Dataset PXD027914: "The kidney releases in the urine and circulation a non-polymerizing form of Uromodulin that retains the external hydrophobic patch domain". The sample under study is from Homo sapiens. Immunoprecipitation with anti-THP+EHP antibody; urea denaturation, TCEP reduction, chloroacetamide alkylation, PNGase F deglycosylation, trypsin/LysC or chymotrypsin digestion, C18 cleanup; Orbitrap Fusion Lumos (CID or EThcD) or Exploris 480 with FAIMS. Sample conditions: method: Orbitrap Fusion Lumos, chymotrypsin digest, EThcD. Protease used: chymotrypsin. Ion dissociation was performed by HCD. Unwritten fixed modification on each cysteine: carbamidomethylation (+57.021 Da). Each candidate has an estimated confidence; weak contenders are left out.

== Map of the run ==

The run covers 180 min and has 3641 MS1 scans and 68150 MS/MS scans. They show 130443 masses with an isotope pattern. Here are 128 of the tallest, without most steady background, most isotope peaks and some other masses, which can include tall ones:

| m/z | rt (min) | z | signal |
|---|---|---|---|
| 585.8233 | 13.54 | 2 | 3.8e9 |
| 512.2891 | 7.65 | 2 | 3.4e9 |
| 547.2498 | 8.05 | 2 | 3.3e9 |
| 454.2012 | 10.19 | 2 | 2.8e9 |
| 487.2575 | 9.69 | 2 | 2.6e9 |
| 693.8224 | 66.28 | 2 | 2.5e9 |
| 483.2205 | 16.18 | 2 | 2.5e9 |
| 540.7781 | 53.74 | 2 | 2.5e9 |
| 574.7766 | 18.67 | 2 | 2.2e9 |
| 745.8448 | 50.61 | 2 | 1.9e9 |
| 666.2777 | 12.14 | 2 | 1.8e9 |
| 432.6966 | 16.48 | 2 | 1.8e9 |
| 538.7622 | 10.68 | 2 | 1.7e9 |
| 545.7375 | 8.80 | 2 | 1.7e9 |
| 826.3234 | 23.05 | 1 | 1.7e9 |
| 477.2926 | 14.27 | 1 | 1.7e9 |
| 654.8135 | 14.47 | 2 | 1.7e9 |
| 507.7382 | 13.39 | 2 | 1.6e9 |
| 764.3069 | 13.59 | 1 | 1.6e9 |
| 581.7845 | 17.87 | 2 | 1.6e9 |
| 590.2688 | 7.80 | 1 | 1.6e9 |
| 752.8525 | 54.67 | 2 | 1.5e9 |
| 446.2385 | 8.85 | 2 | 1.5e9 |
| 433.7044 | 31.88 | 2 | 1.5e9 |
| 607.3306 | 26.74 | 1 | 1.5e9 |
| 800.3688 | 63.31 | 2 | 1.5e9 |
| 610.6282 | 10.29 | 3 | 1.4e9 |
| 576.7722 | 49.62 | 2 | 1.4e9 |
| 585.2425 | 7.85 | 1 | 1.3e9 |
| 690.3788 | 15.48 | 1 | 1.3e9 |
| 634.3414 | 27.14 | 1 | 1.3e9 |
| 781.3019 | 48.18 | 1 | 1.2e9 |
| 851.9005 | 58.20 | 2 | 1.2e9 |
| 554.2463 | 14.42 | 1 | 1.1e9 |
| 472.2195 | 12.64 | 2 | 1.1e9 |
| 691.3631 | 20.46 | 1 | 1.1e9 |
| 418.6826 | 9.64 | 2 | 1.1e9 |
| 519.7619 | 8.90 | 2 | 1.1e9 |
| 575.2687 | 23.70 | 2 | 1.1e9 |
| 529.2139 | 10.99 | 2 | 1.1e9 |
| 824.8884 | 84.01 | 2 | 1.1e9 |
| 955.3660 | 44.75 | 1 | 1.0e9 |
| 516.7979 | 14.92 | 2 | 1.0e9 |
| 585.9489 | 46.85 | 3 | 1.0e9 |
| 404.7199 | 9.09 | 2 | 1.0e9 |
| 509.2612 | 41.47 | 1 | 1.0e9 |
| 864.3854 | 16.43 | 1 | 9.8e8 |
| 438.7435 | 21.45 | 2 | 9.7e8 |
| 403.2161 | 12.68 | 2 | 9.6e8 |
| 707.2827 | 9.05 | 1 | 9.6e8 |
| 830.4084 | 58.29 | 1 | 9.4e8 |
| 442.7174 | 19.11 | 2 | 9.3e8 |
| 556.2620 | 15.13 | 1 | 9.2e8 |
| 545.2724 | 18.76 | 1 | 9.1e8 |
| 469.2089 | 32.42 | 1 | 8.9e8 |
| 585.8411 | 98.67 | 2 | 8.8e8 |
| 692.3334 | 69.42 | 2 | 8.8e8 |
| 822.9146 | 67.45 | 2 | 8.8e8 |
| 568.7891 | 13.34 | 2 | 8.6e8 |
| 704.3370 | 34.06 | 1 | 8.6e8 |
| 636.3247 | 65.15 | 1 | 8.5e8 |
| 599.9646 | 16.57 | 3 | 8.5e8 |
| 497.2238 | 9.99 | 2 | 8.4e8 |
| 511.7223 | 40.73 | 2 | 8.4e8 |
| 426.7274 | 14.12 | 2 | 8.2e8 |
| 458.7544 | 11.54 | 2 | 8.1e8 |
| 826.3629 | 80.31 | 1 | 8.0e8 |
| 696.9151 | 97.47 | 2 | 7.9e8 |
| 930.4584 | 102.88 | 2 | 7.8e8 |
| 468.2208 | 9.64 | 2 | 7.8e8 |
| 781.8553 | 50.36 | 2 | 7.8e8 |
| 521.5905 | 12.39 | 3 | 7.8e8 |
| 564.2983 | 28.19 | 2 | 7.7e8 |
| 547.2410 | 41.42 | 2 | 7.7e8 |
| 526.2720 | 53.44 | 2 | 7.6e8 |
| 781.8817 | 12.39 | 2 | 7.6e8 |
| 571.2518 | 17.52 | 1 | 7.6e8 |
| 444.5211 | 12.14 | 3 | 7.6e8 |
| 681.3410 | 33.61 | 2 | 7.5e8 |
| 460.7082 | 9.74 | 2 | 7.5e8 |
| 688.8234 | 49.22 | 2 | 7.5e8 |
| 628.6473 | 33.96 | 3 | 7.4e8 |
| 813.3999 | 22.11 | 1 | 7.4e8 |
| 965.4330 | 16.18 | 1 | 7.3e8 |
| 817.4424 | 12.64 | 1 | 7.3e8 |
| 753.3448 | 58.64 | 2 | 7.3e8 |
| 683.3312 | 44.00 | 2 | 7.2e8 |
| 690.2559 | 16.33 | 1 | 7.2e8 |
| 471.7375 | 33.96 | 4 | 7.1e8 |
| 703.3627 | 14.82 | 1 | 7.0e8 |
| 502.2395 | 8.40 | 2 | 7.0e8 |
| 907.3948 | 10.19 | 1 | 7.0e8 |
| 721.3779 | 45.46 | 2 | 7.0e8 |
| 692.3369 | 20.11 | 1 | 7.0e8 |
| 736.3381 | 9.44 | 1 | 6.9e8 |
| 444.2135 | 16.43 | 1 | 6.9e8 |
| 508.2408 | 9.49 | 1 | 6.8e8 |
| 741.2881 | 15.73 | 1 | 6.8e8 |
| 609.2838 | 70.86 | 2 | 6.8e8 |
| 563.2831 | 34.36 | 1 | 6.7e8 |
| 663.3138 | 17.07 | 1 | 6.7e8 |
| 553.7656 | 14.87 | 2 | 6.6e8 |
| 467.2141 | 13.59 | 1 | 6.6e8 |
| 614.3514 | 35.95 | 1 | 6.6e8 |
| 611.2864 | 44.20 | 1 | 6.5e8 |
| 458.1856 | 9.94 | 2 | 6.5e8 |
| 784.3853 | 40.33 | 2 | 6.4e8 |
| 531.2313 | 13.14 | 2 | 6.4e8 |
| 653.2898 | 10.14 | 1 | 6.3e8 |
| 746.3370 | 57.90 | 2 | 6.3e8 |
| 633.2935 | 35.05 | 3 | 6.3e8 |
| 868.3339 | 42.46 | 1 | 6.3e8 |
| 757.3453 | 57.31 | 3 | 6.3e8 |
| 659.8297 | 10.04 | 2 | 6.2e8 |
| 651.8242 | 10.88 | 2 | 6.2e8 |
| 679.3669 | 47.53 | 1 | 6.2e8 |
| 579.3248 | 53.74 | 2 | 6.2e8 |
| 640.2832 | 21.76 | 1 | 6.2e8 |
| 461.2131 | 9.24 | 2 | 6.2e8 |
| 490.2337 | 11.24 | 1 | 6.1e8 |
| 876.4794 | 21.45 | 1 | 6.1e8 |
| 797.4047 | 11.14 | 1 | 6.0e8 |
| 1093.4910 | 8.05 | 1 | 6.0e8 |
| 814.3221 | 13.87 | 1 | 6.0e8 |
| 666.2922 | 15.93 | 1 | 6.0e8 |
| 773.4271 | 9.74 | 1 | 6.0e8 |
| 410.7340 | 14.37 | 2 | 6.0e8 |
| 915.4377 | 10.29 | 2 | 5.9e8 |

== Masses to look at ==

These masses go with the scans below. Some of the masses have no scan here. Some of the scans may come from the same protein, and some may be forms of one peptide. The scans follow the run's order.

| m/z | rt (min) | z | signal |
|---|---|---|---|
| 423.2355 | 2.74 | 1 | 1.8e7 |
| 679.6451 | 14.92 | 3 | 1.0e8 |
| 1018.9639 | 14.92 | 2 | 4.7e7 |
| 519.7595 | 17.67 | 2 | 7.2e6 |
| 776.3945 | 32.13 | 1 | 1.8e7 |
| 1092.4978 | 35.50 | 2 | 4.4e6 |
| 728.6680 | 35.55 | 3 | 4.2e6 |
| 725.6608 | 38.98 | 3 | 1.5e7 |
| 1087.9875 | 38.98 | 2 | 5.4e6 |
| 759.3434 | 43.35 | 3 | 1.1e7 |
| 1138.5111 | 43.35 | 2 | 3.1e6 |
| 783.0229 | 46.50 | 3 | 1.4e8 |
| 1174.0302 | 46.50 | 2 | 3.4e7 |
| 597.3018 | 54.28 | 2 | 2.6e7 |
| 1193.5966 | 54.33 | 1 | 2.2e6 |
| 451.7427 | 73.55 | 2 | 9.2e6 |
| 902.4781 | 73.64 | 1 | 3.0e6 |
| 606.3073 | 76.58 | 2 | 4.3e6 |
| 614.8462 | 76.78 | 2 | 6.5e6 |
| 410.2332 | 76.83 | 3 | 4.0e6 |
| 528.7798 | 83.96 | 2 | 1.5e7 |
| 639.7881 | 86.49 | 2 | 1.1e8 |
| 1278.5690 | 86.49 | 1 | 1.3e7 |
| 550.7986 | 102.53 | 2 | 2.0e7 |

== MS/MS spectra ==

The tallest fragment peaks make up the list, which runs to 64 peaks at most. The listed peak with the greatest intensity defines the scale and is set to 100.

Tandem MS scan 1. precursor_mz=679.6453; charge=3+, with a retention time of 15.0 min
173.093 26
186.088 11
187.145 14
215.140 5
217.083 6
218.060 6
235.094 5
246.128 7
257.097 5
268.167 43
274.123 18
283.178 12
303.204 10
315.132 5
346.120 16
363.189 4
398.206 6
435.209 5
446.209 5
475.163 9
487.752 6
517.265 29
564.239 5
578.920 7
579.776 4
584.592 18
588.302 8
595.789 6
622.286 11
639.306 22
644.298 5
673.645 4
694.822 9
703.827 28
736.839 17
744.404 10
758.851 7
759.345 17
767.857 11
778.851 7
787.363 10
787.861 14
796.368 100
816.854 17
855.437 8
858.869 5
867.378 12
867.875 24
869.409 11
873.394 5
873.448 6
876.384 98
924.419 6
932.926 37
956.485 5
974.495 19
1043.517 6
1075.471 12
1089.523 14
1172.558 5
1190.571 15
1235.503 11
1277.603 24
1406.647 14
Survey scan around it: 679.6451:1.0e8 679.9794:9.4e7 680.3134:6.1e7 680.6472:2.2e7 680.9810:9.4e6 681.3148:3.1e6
Suggested sequence: ATLCGQESTDTERAPGKDT (confidence 0.99)
Source protein: Mannan-binding lectin serine protease 2 (MASP2, O00187)
Peak annotations: y(2) = 235.09, y(3) = 363.19, y(5) = 517.27, y(6) = 588.30, y(7) = 744.40, y(8) = 873.45, y(9) = 974.50, y(9)^2 = 487.75, y(10) = 1089.52, y(11) = 1190.57, y(11)^2 = 595.79, y(12) = 1277.60, y(12)^2 = 639.31, y(13) = 1406.65, y(13)^2 = 703.83, y(14)^2 = 767.86, y(15)^2 = 796.37, y(16)^2 = 876.38, y(16)^3 = 584.59, y(17)^2 = 932.93, y(17)^3 = 622.29, b(2) = 173.09, b(4) = 446.21, y(2)-H2O = 217.08, y(8)-H2O = 855.44, y(9)-H2O = 956.49, y(11)-H2O = 1172.56, y(13)-H2O^2 = 694.82, y(14)-H2O^2 = 758.85, y(14)-NH3^2 = 759.35, y(15)-H2O^2 = 787.36, y(15)-NH3^2 = 787.86, y(16)-H2O^2 = 867.38, y(16)-NH3^2 = 867.88, y(17)-NH3^2 = 924.42, b(3)-H2O = 268.17, prec-H2O^3 = 673.65, int(GQ) = 186.09, int(TL-CO) = 187.15, int(TL) = 215.14, int(CG) = 218.06, int(LC-CO) = 246.13, int(LC) = 274.12, int(PGK) = 283.18, int(GQE) = 315.13, int(CGQ) = 346.12, int(PGKD) = 398.21, int(CGQE) = 475.16

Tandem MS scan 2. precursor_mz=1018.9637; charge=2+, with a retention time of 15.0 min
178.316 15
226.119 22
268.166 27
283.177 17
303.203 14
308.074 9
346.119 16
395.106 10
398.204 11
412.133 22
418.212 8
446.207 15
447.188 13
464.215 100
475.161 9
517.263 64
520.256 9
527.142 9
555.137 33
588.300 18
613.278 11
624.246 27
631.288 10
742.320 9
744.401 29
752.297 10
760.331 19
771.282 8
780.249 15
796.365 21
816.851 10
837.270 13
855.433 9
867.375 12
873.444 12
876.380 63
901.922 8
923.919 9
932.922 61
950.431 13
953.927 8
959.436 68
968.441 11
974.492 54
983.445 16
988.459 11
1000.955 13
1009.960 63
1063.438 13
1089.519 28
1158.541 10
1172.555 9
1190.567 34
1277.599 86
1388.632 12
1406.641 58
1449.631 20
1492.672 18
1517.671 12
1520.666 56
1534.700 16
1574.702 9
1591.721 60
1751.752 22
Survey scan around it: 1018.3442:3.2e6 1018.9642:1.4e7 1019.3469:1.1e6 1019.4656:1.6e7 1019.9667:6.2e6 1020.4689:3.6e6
Same neutral mass as scan 1, at another charge and at about the same time. Shared peaks include scan 1's y(9), y(10), y(11), y(12), y(13), y(15)^2, y(16)^2 and y(17)^2.
Suggested sequence: ATLCGQESTDTERAPGKDT (confidence 0.99)
Source protein: Mannan-binding lectin serine protease 2 (MASP2, O00187)
Peak annotations: y(5) = 517.26, y(6) = 588.30, y(7) = 744.40, y(8) = 873.44, y(9) = 974.49, y(10) = 1089.52, y(11) = 1190.57, y(12) = 1277.60, y(13) = 1406.64, y(14) = 1534.70, y(15) = 1591.72, y(15)^2 = 796.37, y(16) = 1751.75, y(16)^2 = 876.38, y(17)^2 = 932.92, y(18)^2 = 983.45, b(4) = 446.21, b(6) = 631.29, b(7) = 760.33, b(10) = 1063.44, b(13) = 1449.63, b(14) = 1520.67, b(17)^2 = 901.92, b(18)^2 = 959.44, y(8)-H2O = 855.43, y(11)-H2O = 1172.56, y(13)-H2O = 1388.63, y(14)-NH3 = 1517.67, y(15)-NH3 = 1574.70, y(16)-H2O^2 = 867.38, y(17)-H2O^2 = 923.92, b(3)-H2O = 268.17, b(6)-H2O = 613.28, b(7)-H2O = 742.32, b(18)-H2O^2 = 950.43, a(4) = 418.21, a(14) = 1492.67, prec-H2O^2 = 1009.96, int(APG) = 226.12, int(PGK) = 283.18, int(CGQ) = 346.12, int(PGKD) = 398.20, int(CGQE) = 475.16

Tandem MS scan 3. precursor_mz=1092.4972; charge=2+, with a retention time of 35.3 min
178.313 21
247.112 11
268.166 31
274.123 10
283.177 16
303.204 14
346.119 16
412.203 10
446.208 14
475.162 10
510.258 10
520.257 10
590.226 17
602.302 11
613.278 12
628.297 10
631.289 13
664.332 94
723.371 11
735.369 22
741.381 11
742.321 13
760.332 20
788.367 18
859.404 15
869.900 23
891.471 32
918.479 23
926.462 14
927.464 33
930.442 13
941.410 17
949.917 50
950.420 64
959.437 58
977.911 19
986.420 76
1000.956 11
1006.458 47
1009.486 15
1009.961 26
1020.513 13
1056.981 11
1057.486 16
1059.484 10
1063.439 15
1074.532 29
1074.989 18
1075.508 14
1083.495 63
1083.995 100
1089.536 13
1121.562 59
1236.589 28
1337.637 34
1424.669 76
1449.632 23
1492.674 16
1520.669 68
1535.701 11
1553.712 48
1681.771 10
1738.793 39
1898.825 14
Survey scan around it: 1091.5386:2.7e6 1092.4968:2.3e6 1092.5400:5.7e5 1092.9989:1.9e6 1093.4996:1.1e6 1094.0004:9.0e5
Relative to scan 1, the neutral mass is about 147.07 Da heavier. The peaks in common include that scan's b(4). Shifted by that mass: scan 1's y(3) to 510.26 (y(4) here), y(5) to 664.33 (y(6) here), y(6) to 735.37 (y(7) here), y(7) to 891.47 (y(8) here), y(8) to 1020.51 (y(9) here).
Suggested sequence: ATLCGQESTDTERAPGKDTF (confidence 0.99)
Source protein: Mannan-binding lectin serine protease 2 (MASP2, O00187)
Peak annotations: y(4) = 510.26, y(6) = 664.33, y(7) = 735.37, y(8) = 891.47, y(9) = 1020.51, y(10) = 1121.56, y(11) = 1236.59, y(12) = 1337.64, y(13) = 1424.67, y(14) = 1553.71, y(15) = 1681.77, y(16) = 1738.79, y(16)^2 = 869.90, y(17) = 1898.83, y(17)^2 = 949.92, y(18)^2 = 1006.46, y(19)^2 = 1056.98, b(4) = 446.21, b(6) = 631.29, b(7) = 760.33, b(10) = 1063.44, b(13) = 1449.63, b(14) = 1520.67, b(18)^2 = 959.44, b(19)^2 = 1009.96, y(14)-H2O = 1535.70, y(17)-NH3^2 = 941.41, b(3)-H2O = 268.17, b(6)-H2O = 613.28, b(7)-H2O = 742.32, b(19)-H2O^2 = 1000.96, a(14) = 1492.67, prec-H2O^2 = 1083.50, prec-NH3^2 = 1084.00, int(LC) = 274.12, int(PGK) = 283.18, int(CGQ) = 346.12, int(CGQE) = 475.16, y(17)^2 isotope = 950.42, y(19)^2 isotope = 1057.49

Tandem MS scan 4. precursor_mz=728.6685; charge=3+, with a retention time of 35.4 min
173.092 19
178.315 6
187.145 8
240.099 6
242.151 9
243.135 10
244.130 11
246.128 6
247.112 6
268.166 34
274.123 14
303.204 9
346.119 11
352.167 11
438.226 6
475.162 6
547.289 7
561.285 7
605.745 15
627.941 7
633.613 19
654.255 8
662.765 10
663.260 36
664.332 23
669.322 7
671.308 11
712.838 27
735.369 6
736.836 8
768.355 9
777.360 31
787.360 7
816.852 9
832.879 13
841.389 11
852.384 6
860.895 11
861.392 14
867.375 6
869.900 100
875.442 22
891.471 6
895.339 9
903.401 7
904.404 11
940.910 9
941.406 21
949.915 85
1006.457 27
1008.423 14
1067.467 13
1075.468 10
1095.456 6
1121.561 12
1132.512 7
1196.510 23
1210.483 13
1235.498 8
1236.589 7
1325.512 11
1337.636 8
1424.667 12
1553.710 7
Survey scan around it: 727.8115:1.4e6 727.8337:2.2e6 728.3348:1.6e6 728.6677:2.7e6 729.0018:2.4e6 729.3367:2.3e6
Same neutral mass as scan 3, at another charge and at about the same time. Shared peaks include scan 3's y(10), y(11), y(12), y(13), y(14), y(16)^2, y(17)^2 and y(18)^2.
Suggested sequence: ATLCGQESTDTERAPGKDTF (confidence 0.99)
Source protein: Mannan-binding lectin serine protease 2 (MASP2, O00187)
Peak annotations: y(6) = 664.33, y(7) = 735.37, y(8) = 891.47, y(10) = 1121.56, y(10)^2 = 561.29, y(11) = 1236.59, y(12) = 1337.64, y(12)^2 = 669.32, y(13) = 1424.67, y(13)^2 = 712.84, y(14) = 1553.71, y(14)^2 = 777.36, y(15)^2 = 841.39, y(16)^2 = 869.90, y(17)^2 = 949.92, y(17)^3 = 633.61, y(18)^2 = 1006.46, y(18)^3 = 671.31, b(2) = 173.09, y(14)-H2O^2 = 768.36, y(15)-NH3^2 = 832.88, y(16)-H2O^2 = 860.90, y(16)-NH3^2 = 861.39, y(17)-H2O^2 = 940.91, y(17)-NH3^2 = 941.41, b(3)-H2O = 268.17, int(KD) = 244.13, int(LC-CO) = 246.13, int(LC) = 274.12, int(CGQ) = 346.12, int(CGQE) = 475.16

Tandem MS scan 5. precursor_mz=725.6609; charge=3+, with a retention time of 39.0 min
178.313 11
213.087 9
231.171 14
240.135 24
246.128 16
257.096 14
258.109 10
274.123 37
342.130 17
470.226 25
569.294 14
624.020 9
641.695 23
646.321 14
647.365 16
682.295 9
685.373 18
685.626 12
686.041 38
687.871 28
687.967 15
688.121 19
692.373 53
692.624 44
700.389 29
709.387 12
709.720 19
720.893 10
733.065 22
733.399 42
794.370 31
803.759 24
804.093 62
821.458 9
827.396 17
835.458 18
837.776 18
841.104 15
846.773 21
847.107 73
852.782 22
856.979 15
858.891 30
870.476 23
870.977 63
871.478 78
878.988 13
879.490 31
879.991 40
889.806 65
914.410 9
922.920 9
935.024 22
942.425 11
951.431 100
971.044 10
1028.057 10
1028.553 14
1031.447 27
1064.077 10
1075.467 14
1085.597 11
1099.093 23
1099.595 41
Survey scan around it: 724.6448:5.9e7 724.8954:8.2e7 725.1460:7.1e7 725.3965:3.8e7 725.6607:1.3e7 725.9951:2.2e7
Suggested sequence: LCGQESTDTERAPGKDTFY (confidence 0.90)
Source protein: Mannan-binding lectin serine protease 2 (MASP2, O00187)
Peak annotations: y(7) = 827.40, y(14)^2 = 794.37, y(15)^2 = 858.89, y(16)^2 = 922.92, y(17)^2 = 951.43, y(18)^2 = 1031.45, y(18)^3 = 687.97, b(2) = 274.12, y(16)-NH3^2 = 914.41, y(17)-H2O^2 = 942.43, a(2) = 246.13

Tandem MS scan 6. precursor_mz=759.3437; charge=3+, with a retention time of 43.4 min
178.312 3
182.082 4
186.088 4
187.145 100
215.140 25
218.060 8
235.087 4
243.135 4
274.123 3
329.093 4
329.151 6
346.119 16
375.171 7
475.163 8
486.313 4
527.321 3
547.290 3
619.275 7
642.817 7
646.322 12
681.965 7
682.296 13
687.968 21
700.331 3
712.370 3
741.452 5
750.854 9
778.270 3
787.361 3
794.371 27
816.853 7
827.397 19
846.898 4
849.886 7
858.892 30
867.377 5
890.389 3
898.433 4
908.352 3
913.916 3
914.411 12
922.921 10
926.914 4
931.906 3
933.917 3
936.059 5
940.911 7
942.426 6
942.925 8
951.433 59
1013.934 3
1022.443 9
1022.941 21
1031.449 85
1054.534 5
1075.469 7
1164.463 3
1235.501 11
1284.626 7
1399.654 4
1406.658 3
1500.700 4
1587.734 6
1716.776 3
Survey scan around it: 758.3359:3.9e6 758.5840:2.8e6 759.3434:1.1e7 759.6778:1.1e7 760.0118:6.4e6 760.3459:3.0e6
Against scan 5, this peptide measures about 101.05 Da heavier. The peaks in common include that scan's y(7), y(14)^2, y(15)^2, y(16)^2, y(17)^2, y(18)^2 and y(18)^3. Shifted by that mass: scan 5's b(2) to 375.17 (b(3) here).
Suggested sequence: TLCGQESTDTERAPGKDTFY (confidence 0.99)
Source protein: Mannan-binding lectin serine protease 2 (MASP2, O00187)
Peak annotations: y(1) = 182.08, y(2) = 329.15, y(7) = 827.40, y(8) = 898.43, y(9) = 1054.53, y(11) = 1284.63, y(11)^2 = 642.82, y(12) = 1399.65, y(12)^2 = 700.33, y(13) = 1500.70, y(13)^2 = 750.85, y(14) = 1587.73, y(14)^2 = 794.37, y(15) = 1716.78, y(15)^2 = 858.89, y(16)^2 = 922.92, y(17)^2 = 951.43, y(18)^2 = 1031.45, y(18)^3 = 687.97, b(2) = 215.14, b(3) = 375.17, y(15)-H2O^2 = 849.89, y(16)-H2O^2 = 913.92, y(16)-NH3^2 = 914.41, y(17)-H2O^2 = 942.43, y(17)-NH3^2 = 942.93, y(18)-H2O^2 = 1022.44, y(18)-NH3^2 = 1022.94, a(2) = 187.15, int(GQ) = 186.09, int(CG) = 218.06, int(LC) = 274.12, int(CGQ) = 346.12, int(CGQE) = 475.16, int(PGKDTF) = 646.32

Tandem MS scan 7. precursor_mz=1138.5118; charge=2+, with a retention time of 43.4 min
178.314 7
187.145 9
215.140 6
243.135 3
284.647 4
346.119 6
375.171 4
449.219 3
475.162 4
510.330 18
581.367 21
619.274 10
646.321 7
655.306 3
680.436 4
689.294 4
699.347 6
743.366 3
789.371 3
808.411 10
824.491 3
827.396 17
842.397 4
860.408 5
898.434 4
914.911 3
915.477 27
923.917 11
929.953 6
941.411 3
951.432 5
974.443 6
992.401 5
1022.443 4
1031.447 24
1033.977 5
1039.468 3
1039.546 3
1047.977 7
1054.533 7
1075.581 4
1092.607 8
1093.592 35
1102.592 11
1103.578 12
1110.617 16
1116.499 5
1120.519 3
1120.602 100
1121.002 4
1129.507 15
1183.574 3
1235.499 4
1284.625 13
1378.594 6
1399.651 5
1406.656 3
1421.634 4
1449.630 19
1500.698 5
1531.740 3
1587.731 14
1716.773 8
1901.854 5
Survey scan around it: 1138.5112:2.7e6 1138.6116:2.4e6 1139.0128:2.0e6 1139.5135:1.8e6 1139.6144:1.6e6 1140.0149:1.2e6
The same neutral mass as scan 6, in a different charge state and at about the same time. Shared peaks include scan 6's y(9), y(11), y(12), y(13), y(14), y(15), y(17)^2 and y(18)^2.
Suggested sequence: TLCGQESTDTERAPGKDTFY (confidence 0.99)
Source protein: Mannan-binding lectin serine protease 2 (MASP2, O00187)
Peak annotations: y(7) = 827.40, y(8) = 898.43, y(9) = 1054.53, y(10) = 1183.57, y(11) = 1284.63, y(12) = 1399.65, y(13) = 1500.70, y(14) = 1587.73, y(15) = 1716.77, y(17) = 1901.85, y(17)^2 = 951.43, y(18)^2 = 1031.45, b(2) = 215.14, b(3) = 375.17, b(6) = 689.29, b(9) = 992.40, b(12) = 1378.59, b(13) = 1449.63, b(17)^2 = 923.92, b(18)^2 = 974.44, b(19)^2 = 1047.98, y(5)-H2O = 655.31, y(18)-H2O^2 = 1022.44, b(17)-H2O^2 = 914.91, b(19)-NH3^2 = 1039.47, a(2) = 187.15, a(13) = 1421.63, prec-H2O^2 = 1129.51, int(CGQ) = 346.12, int(CGQE) = 475.16, int(PGKDTF) = 646.32

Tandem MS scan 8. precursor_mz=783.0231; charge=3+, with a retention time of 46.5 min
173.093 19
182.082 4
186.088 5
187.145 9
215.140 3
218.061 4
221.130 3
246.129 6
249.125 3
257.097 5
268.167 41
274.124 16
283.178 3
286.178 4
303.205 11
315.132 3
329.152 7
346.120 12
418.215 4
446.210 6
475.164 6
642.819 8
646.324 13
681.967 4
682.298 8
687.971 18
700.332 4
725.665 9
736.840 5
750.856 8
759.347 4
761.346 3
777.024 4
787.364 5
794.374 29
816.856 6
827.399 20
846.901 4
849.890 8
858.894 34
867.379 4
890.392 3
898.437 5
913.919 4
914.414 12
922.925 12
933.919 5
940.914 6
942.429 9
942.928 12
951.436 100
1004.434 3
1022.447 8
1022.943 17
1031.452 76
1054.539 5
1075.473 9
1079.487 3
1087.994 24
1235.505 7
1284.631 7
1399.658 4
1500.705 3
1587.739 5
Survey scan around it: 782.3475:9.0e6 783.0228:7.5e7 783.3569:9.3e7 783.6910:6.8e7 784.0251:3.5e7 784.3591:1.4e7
Against scan 6, this peptide measures about 71.04 Da heavier. The peaks in common include that scan's y(13)^2, y(14), y(14)^2, y(15)^2, y(16)^2, y(17)^2, y(18)^2 and y(18)^3. Shifted by that mass: that scan's b(2) to 286.18 (b(3) here), b(3) to 446.21 (b(4) here).
Suggested sequence: ATLCGQESTDTERAPGKDTFY (confidence 0.99)
Source protein: Mannan-binding lectin serine protease 2 (MASP2, O00187)
Peak annotations: y(1) = 182.08, y(2) = 329.15, y(7) = 827.40, y(8) = 898.44, y(9) = 1054.54, y(11) = 1284.63, y(11)^2 = 642.82, y(12) = 1399.66, y(12)^2 = 700.33, y(13) = 1500.71, y(13)^2 = 750.86, y(14) = 1587.74, y(14)^2 = 794.37, y(15)^2 = 858.89, y(16)^2 = 922.93, y(17)^2 = 951.44, y(18)^2 = 1031.45, y(18)^3 = 687.97, y(19)^2 = 1087.99, y(19)^3 = 725.67, y(20)^3 = 759.35, b(2) = 173.09, b(3) = 286.18, b(4) = 446.21, y(15)-H2O^2 = 849.89, y(16)-H2O^2 = 913.92, y(16)-NH3^2 = 914.41, y(17)-H2O^2 = 942.43, y(17)-NH3^2 = 942.93, y(18)-H2O^2 = 1022.45, y(18)-NH3^2 = 1022.94, y(19)-NH3^2 = 1079.49, b(3)-H2O = 268.17, a(4) = 418.22, prec-H2O^3 = 777.02, int(GQ) = 186.09, int(TL-CO) = 187.15, int(TL) = 215.14, int(CG) = 218.06, int(TF-CO) = 221.13, int(LC-CO) = 246.13, int(TF) = 249.13, int(LC) = 274.12, int(PGK) = 283.18, int(GQE) = 315.13, int(CGQ) = 346.12, int(CGQE) = 475.16, int(PGKDTF) = 646.32

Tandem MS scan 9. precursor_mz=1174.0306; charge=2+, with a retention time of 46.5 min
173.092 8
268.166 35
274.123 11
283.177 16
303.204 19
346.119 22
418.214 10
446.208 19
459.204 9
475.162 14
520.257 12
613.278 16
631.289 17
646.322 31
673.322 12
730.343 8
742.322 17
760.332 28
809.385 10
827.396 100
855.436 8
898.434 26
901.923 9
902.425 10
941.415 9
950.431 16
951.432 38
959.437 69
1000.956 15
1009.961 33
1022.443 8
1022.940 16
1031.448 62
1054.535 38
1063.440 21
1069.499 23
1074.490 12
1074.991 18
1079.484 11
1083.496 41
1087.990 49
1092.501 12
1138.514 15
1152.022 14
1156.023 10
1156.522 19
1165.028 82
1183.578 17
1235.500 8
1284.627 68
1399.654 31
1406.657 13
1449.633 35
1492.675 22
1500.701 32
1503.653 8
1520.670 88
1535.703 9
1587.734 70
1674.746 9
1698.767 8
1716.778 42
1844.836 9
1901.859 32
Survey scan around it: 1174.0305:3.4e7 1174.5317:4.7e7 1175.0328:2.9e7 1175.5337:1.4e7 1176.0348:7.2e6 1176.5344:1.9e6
The same neutral mass as scan 8, in a different charge state and at about the same time. Recurring here: scan 8's y(9), y(11), y(12), y(13), y(14), y(17)^2, y(18)^2 and y(19)^2.
Suggested sequence: ATLCGQESTDTERAPGKDTFY (confidence 0.99)
Source protein: Mannan-binding lectin serine protease 2 (MASP2, O00187)
Peak annotations: y(5) = 673.32, y(6) = 730.34, y(7) = 827.40, y(8) = 898.43, y(9) = 1054.54, y(10) = 1183.58, y(11) = 1284.63, y(12) = 1399.65, y(13) = 1500.70, y(14) = 1587.73, y(15) = 1716.78, y(16) = 1844.84, y(17) = 1901.86, y(17)^2 = 951.43, y(18)^2 = 1031.45, y(19)^2 = 1087.99, y(20)^2 = 1138.51, b(2) = 173.09, b(4) = 446.21, b(6) = 631.29, b(7) = 760.33, b(10) = 1063.44, b(13) = 1449.63, b(14) = 1520.67, b(16) = 1674.75, b(17)^2 = 901.92, b(18)^2 = 959.44, b(19)^2 = 1009.96, b(20)^2 = 1083.50, y(7)-H2O = 809.39, y(15)-H2O = 1698.77, y(18)-H2O^2 = 1022.44, y(18)-NH3^2 = 1022.94, y(19)-NH3^2 = 1079.48, b(3)-H2O = 268.17, b(6)-H2O = 613.28, b(7)-H2O = 742.32, b(14)-NH3 = 1503.65, b(18)-H2O^2 = 950.43, b(19)-H2O^2 = 1000.96, b(20)-H2O^2 = 1074.49, b(20)-NH3^2 = 1074.99, a(4) = 418.21, a(14) = 1492.68, prec-H2O^2 = 1165.03, int(LC) = 274.12, int(PGK) = 283.18, int(CGQ) = 346.12, int(LCGQ) = 459.20, int(CGQE) = 475.16, int(PGKDTF) = 646.32, b(17)^2 isotope = 902.43

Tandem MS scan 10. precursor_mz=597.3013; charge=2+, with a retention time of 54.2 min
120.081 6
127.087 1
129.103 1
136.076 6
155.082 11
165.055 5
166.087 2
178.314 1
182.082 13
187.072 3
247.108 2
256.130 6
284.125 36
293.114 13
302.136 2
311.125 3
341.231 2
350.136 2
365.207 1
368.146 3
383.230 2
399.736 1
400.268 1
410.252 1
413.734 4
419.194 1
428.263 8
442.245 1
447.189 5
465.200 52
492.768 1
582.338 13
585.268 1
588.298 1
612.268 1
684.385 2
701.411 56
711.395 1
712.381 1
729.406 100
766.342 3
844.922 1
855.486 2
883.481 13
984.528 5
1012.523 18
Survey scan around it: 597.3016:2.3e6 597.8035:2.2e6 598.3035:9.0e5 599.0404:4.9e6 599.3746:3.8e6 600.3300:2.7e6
Suggested sequence: RLASPGFPGEY (confidence 0.99)
Source protein: Mannan-binding lectin serine protease 2 (MASP2, O00187)
Peak annotations: y(1) = 182.08, y(2) = 311.13, y(3) = 368.15, y(4) = 465.20, y(5) = 612.27, y(7) = 766.34, b(3) = 341.23, b(4) = 428.26, b(6) = 582.34, b(7) = 729.41, b(7)^2 = 365.21, b(8)^2 = 413.73, b(9) = 883.48, b(9)^2 = 442.25, b(10) = 1012.52, y(2)-H2O = 293.11, y(3)-H2O = 350.14, y(4)-H2O = 447.19, b(4)-H2O = 410.25, b(7)-H2O = 711.40, b(7)-NH3 = 712.38, a(4) = 400.27, a(7) = 701.41, a(9) = 855.49, a(10) = 984.53, prec-H2O^2 = 588.30, int(PG-CO) = 127.09, int(PG) = 155.08, int(GE) = 187.07, int(ASP) = 256.13, int(PGE) = 284.13, int(PGFPGE) = 585.27, imm. F = 120.08, imm. Y = 136.08

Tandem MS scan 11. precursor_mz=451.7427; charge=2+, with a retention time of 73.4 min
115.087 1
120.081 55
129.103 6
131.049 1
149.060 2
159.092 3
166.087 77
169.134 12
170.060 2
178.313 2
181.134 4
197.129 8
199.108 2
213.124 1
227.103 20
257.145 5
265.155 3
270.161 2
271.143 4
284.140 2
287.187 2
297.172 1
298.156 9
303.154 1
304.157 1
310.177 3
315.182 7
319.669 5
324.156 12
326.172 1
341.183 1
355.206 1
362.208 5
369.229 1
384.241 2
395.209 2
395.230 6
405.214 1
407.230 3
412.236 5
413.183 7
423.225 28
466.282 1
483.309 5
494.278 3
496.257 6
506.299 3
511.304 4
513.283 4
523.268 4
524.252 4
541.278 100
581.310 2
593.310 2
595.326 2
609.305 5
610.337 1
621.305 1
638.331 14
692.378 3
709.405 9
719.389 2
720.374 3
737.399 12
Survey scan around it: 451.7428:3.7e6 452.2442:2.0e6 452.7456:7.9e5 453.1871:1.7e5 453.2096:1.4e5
Suggested sequence: KWPEPVF (confidence 0.99)
Source protein: Mannan-binding lectin serine protease 2 (MASP2, O00187)
Peak annotations: y(1) = 166.09, y(2) = 265.16, y(3) = 362.21, b(2) = 315.18, b(3) = 412.24, b(4) = 541.28, b(4)^2 = 271.14, b(5) = 638.33, b(5)^2 = 319.67, b(6) = 737.40, b(2)-H2O = 297.17, b(2)-NH3 = 298.16, b(3)-NH3 = 395.21, b(4)-H2O = 523.27, b(4)-NH3 = 524.25, b(5)-NH3 = 621.31, b(6)-H2O = 719.39, b(6)-NH3 = 720.37, a(2) = 287.19, a(3) = 384.24, a(4) = 513.28, a(5) = 610.34, a(6) = 709.41, int(PV-CO) = 169.13, int(PV) = 197.13, int(PE-CO) = 199.11, int(PE) = 227.10, int(WP) = 284.14, int(PEP) = 324.16, int(EPV) = 326.17, int(WPE) = 413.18, int(PEPV) = 423.23, imm. F = 120.08, imm. W = 159.09

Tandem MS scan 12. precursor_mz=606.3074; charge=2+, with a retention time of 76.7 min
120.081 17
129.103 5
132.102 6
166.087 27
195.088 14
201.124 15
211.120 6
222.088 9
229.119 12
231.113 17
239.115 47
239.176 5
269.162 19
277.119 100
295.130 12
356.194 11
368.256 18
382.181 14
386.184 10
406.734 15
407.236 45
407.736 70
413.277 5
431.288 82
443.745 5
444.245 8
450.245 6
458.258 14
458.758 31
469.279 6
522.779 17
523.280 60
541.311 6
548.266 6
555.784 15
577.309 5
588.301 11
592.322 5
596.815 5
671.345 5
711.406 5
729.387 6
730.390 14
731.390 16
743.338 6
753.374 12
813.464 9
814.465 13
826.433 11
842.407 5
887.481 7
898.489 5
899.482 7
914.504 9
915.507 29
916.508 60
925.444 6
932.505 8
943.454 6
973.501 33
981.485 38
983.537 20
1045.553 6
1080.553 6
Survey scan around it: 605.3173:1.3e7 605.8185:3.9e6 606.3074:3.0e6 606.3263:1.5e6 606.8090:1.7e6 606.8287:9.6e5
Suggested sequence: THFDLELSHL (confidence 0.99)
Source protein: Mannan-binding lectin serine protease 2 (MASP2, O00187)
Peak annotations: y(1) = 132.10, y(2) = 269.16, y(3) = 356.19, y(4) = 469.28, y(6) = 711.41, y(7) = 826.43, y(8) = 973.50, y(9)^2 = 555.78, b(2) = 239.12, b(3) = 386.18, b(6) = 743.34, b(8) = 943.45, b(8)-H2O = 925.44, a(2) = 211.12, imm. F = 120.08

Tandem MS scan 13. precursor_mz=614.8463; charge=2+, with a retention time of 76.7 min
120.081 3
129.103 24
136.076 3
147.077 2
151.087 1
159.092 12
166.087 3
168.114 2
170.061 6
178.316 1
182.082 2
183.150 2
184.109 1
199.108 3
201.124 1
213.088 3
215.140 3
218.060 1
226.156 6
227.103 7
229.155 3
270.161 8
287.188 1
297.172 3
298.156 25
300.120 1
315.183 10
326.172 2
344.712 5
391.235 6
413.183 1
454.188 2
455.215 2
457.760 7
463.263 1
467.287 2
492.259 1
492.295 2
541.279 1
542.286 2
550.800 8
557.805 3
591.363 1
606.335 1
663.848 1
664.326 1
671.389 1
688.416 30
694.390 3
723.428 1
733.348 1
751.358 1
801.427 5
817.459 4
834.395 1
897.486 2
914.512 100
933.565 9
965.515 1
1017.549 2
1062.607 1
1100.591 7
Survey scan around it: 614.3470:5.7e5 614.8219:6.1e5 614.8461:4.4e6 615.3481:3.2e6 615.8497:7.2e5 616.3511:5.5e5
Relative to scan 11, the neutral mass is about 326.21 Da heavier. Recurring here: that scan's b(2) and b(4). Shifted by that mass: that scan's y(1) to 492.30 (y(4) here), y(2) to 591.36 (y(5) here), y(3) to 688.42 (y(6) here).
Suggested sequence: KWPEPVFGRL (confidence 0.99)
Source protein: Mannan-binding lectin serine protease 2 (MASP2, O00187)
Peak annotations: y(4) = 492.30, y(5) = 591.36, y(6) = 688.42, y(6)^2 = 344.71, y(7) = 817.46, y(8) = 914.51, y(8)^2 = 457.76, y(9) = 1100.59, y(9)^2 = 550.80, b(2) = 315.18, b(4) = 541.28, y(6)-NH3 = 671.39, y(8)-NH3 = 897.49, y(9)-NH3^2 = 542.29, b(2)-H2O = 297.17, b(2)-NH3 = 298.16, a(2) = 287.19, prec-NH3^2 = 606.34, int(PE-CO) = 199.11, int(PE) = 227.10, int(EPV) = 326.17, int(WPE) = 413.18, imm. F = 120.08, imm. W = 159.09

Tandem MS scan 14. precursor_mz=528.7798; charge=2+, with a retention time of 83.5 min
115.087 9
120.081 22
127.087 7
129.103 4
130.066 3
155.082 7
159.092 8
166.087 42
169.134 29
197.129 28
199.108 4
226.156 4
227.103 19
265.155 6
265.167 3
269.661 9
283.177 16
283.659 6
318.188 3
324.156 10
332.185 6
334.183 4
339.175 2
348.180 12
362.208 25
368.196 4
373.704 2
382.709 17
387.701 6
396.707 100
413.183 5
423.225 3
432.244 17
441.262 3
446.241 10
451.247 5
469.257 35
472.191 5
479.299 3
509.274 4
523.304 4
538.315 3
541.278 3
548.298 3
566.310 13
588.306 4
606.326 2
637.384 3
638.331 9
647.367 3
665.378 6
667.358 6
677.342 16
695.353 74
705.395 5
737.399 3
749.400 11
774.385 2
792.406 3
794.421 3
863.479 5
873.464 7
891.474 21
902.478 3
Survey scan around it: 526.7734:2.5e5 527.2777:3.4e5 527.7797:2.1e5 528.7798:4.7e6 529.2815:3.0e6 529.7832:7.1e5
Relative to scan 11, the neutral mass is about 154.07 Da heavier. The peaks in common include that scan's y(1), y(2) and y(3). Moved by the same mass, divided by the ion's charge: that scan's b(2) to 469.26 (b(4) here), b(3) to 566.31 (b(5) here), b(4) to 695.35 (b(6) here), b(4)^2 to 348.18 (b(6)^2 here), b(5) to 792.41 (b(7) here).
Suggested sequence: GPKWPEPVF (confidence 0.99)
Source protein: Mannan-binding lectin serine protease 2 (MASP2, O00187)
Peak annotations: y(1) = 166.09, y(2) = 265.16, y(3) = 362.21, y(5) = 588.31, y(6) = 774.39, y(7) = 902.48, b(2) = 155.08, b(3) = 283.18, b(4) = 469.26, b(5) = 566.31, b(5)^2 = 283.66, b(6) = 695.35, b(6)^2 = 348.18, b(7) = 792.41, b(7)^2 = 396.71, b(8) = 891.47, b(8)^2 = 446.24, b(3)-H2O = 265.17, b(4)-H2O = 451.25, b(5)-H2O = 548.30, b(6)-H2O = 677.34, b(6)-H2O^2 = 339.18, b(7)-H2O^2 = 387.70, b(8)-H2O = 873.46, a(2) = 127.09, a(4) = 441.26, a(5) = 538.32, a(6) = 667.36, a(8) = 863.48, int(PV-CO) = 169.13, int(PV) = 197.13, int(PE-CO) = 199.11, int(PK) = 226.16, int(PE) = 227.10, int(PEP) = 324.16, int(WPE) = 413.18, int(PEPV) = 423.23, int(KWPE) = 541.28, int(PKWPE) = 638.33, imm. F = 120.08, imm. W = 159.09

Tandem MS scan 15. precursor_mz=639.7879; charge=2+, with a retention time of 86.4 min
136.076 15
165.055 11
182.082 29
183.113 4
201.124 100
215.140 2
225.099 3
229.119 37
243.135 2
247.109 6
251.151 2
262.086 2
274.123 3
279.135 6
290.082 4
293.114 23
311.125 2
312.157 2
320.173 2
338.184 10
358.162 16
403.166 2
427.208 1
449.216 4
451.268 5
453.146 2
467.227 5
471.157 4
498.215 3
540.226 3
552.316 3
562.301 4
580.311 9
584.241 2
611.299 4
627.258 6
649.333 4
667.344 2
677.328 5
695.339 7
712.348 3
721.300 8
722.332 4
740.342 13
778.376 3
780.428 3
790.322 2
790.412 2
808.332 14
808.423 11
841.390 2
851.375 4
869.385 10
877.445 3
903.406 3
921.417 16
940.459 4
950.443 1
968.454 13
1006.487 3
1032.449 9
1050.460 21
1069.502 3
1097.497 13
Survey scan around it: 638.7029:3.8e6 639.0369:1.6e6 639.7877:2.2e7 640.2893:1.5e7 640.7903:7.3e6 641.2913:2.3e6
Suggested sequence: DLELSHLCEY (confidence 0.99)
Source protein: Mannan-binding lectin serine protease 2 (MASP2, O00187)
Peak annotations: y(1) = 182.08, y(2) = 311.13, y(3) = 471.16, y(4) = 584.24, y(5) = 721.30, y(6) = 808.33, y(7) = 921.42, y(8) = 1050.46, b(2) = 229.12, b(3) = 358.16, b(6) = 695.34, b(7) = 808.42, b(8) = 968.45, b(9) = 1097.50, y(2)-H2O = 293.11, y(3)-H2O = 453.15, y(6)-H2O = 790.32, y(7)-H2O = 903.41, y(8)-H2O = 1032.45, b(6)-H2O = 677.33, b(7)-H2O = 790.41, b(8)-H2O = 950.44, a(2) = 201.12, a(6) = 667.34, a(7) = 780.43, a(8) = 940.46, a(9) = 1069.50, int(LE-CO) = 215.14, int(SH) = 225.10, int(LE) = 243.14, int(HL) = 251.15, int(CE-CO) = 262.09, int(LC) = 274.12, int(CE) = 290.08, int(LSH-H2O) = 320.17, int(LSH) = 338.18, int(LCE) = 403.17, int(LSHL) = 451.27, int(ELSH) = 467.23, int(SHLC) = 498.22, int(HLCE) = 540.23, imm. Y = 136.08

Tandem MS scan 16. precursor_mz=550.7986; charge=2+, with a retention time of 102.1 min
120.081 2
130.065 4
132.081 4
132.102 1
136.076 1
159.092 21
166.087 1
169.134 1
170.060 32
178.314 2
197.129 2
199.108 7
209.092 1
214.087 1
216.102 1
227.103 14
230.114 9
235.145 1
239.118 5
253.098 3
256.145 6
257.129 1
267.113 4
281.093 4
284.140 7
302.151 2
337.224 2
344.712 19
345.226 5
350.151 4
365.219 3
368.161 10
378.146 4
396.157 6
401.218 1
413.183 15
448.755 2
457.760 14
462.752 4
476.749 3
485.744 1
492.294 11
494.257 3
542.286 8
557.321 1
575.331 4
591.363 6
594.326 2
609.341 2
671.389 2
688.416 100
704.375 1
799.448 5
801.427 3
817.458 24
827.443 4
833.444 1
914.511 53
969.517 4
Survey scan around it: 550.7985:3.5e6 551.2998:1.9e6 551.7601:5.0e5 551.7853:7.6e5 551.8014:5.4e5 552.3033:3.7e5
Relative to scan 13, this peptide measures about 128.10 Da lighter. The peaks in common include that scan's y(4), y(5), y(6), y(6)^2, y(7), y(8) and y(8)^2. Moved by the same mass: scan 13's b(4) to 413.18 (b(3) here).
Suggested sequence: WPEPVFGRL (confidence 0.99)
Source protein: Mannan-binding lectin serine protease 2 (MASP2, O00187)
Peak annotations: y(1) = 132.10, y(3) = 345.23, y(4) = 492.29, y(5) = 591.36, y(6) = 688.42, y(6)^2 = 344.71, y(7) = 817.46, y(8) = 914.51, y(8)^2 = 457.76, b(2) = 284.14, b(3) = 413.18, y(6)-NH3 = 671.39, y(7)-H2O = 799.45, y(8)-H2O^2 = 448.76, a(2) = 256.15, prec-NH3^2 = 542.29, int(PV-CO) = 169.13, int(PV) = 197.13, int(PE-CO) = 199.11, int(PE-H2O) = 209.09, int(PE) = 227.10, int(PVFG) = 401.22, int(PVFGR) = 557.32, imm. F = 120.08, imm. W = 159.09

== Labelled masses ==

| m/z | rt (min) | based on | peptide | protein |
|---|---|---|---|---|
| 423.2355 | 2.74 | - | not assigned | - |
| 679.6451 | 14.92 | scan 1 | ATLCGQESTDTERAPGKDT | MASP2 |
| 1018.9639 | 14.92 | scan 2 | ATLCGQESTDTERAPGKDT | MASP2 |
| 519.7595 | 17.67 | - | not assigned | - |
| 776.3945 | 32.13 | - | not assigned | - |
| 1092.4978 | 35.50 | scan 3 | ATLCGQESTDTERAPGKDTF | MASP2 |
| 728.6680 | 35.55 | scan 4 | ATLCGQESTDTERAPGKDTF | MASP2 |
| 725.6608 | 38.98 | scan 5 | LCGQESTDTERAPGKDTFY | MASP2 |
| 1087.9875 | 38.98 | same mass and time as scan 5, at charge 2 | LCGQESTDTERAPGKDTFY | MASP2 |
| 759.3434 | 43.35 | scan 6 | TLCGQESTDTERAPGKDTFY | MASP2 |
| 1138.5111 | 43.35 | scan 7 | TLCGQESTDTERAPGKDTFY | MASP2 |
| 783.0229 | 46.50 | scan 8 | ATLCGQESTDTERAPGKDTFY | MASP2 |
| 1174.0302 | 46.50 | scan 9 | ATLCGQESTDTERAPGKDTFY | MASP2 |
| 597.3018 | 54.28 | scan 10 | RLASPGFPGEY | MASP2 |
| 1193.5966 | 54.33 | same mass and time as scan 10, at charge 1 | RLASPGFPGEY | MASP2 |
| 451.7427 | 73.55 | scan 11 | KWPEPVF | MASP2 |
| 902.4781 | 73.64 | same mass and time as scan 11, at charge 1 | KWPEPVF | MASP2 |
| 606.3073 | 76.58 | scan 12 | THFDLELSHL | MASP2 |
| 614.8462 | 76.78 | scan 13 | KWPEPVFGRL | MASP2 |
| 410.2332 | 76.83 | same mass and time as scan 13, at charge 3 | KWPEPVFGRL | MASP2 |
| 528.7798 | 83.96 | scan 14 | GPKWPEPVF | MASP2 |
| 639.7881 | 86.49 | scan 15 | DLELSHLCEY | MASP2 |
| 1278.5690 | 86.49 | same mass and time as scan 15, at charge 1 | DLELSHLCEY | MASP2 |
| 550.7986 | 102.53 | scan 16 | WPEPVFGRL | MASP2 |

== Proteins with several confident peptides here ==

- Scans 1, 2, 3, 4, 5, 6, 7, 8, 9, 10, 11, 12, 13, 14, 15 and 16: 12 peptides of Mannan-binding lectin serine protease 2 (MASP2, O00187). These scans cover residues 19-39, 62-74 and 87-107 of its 686 residues.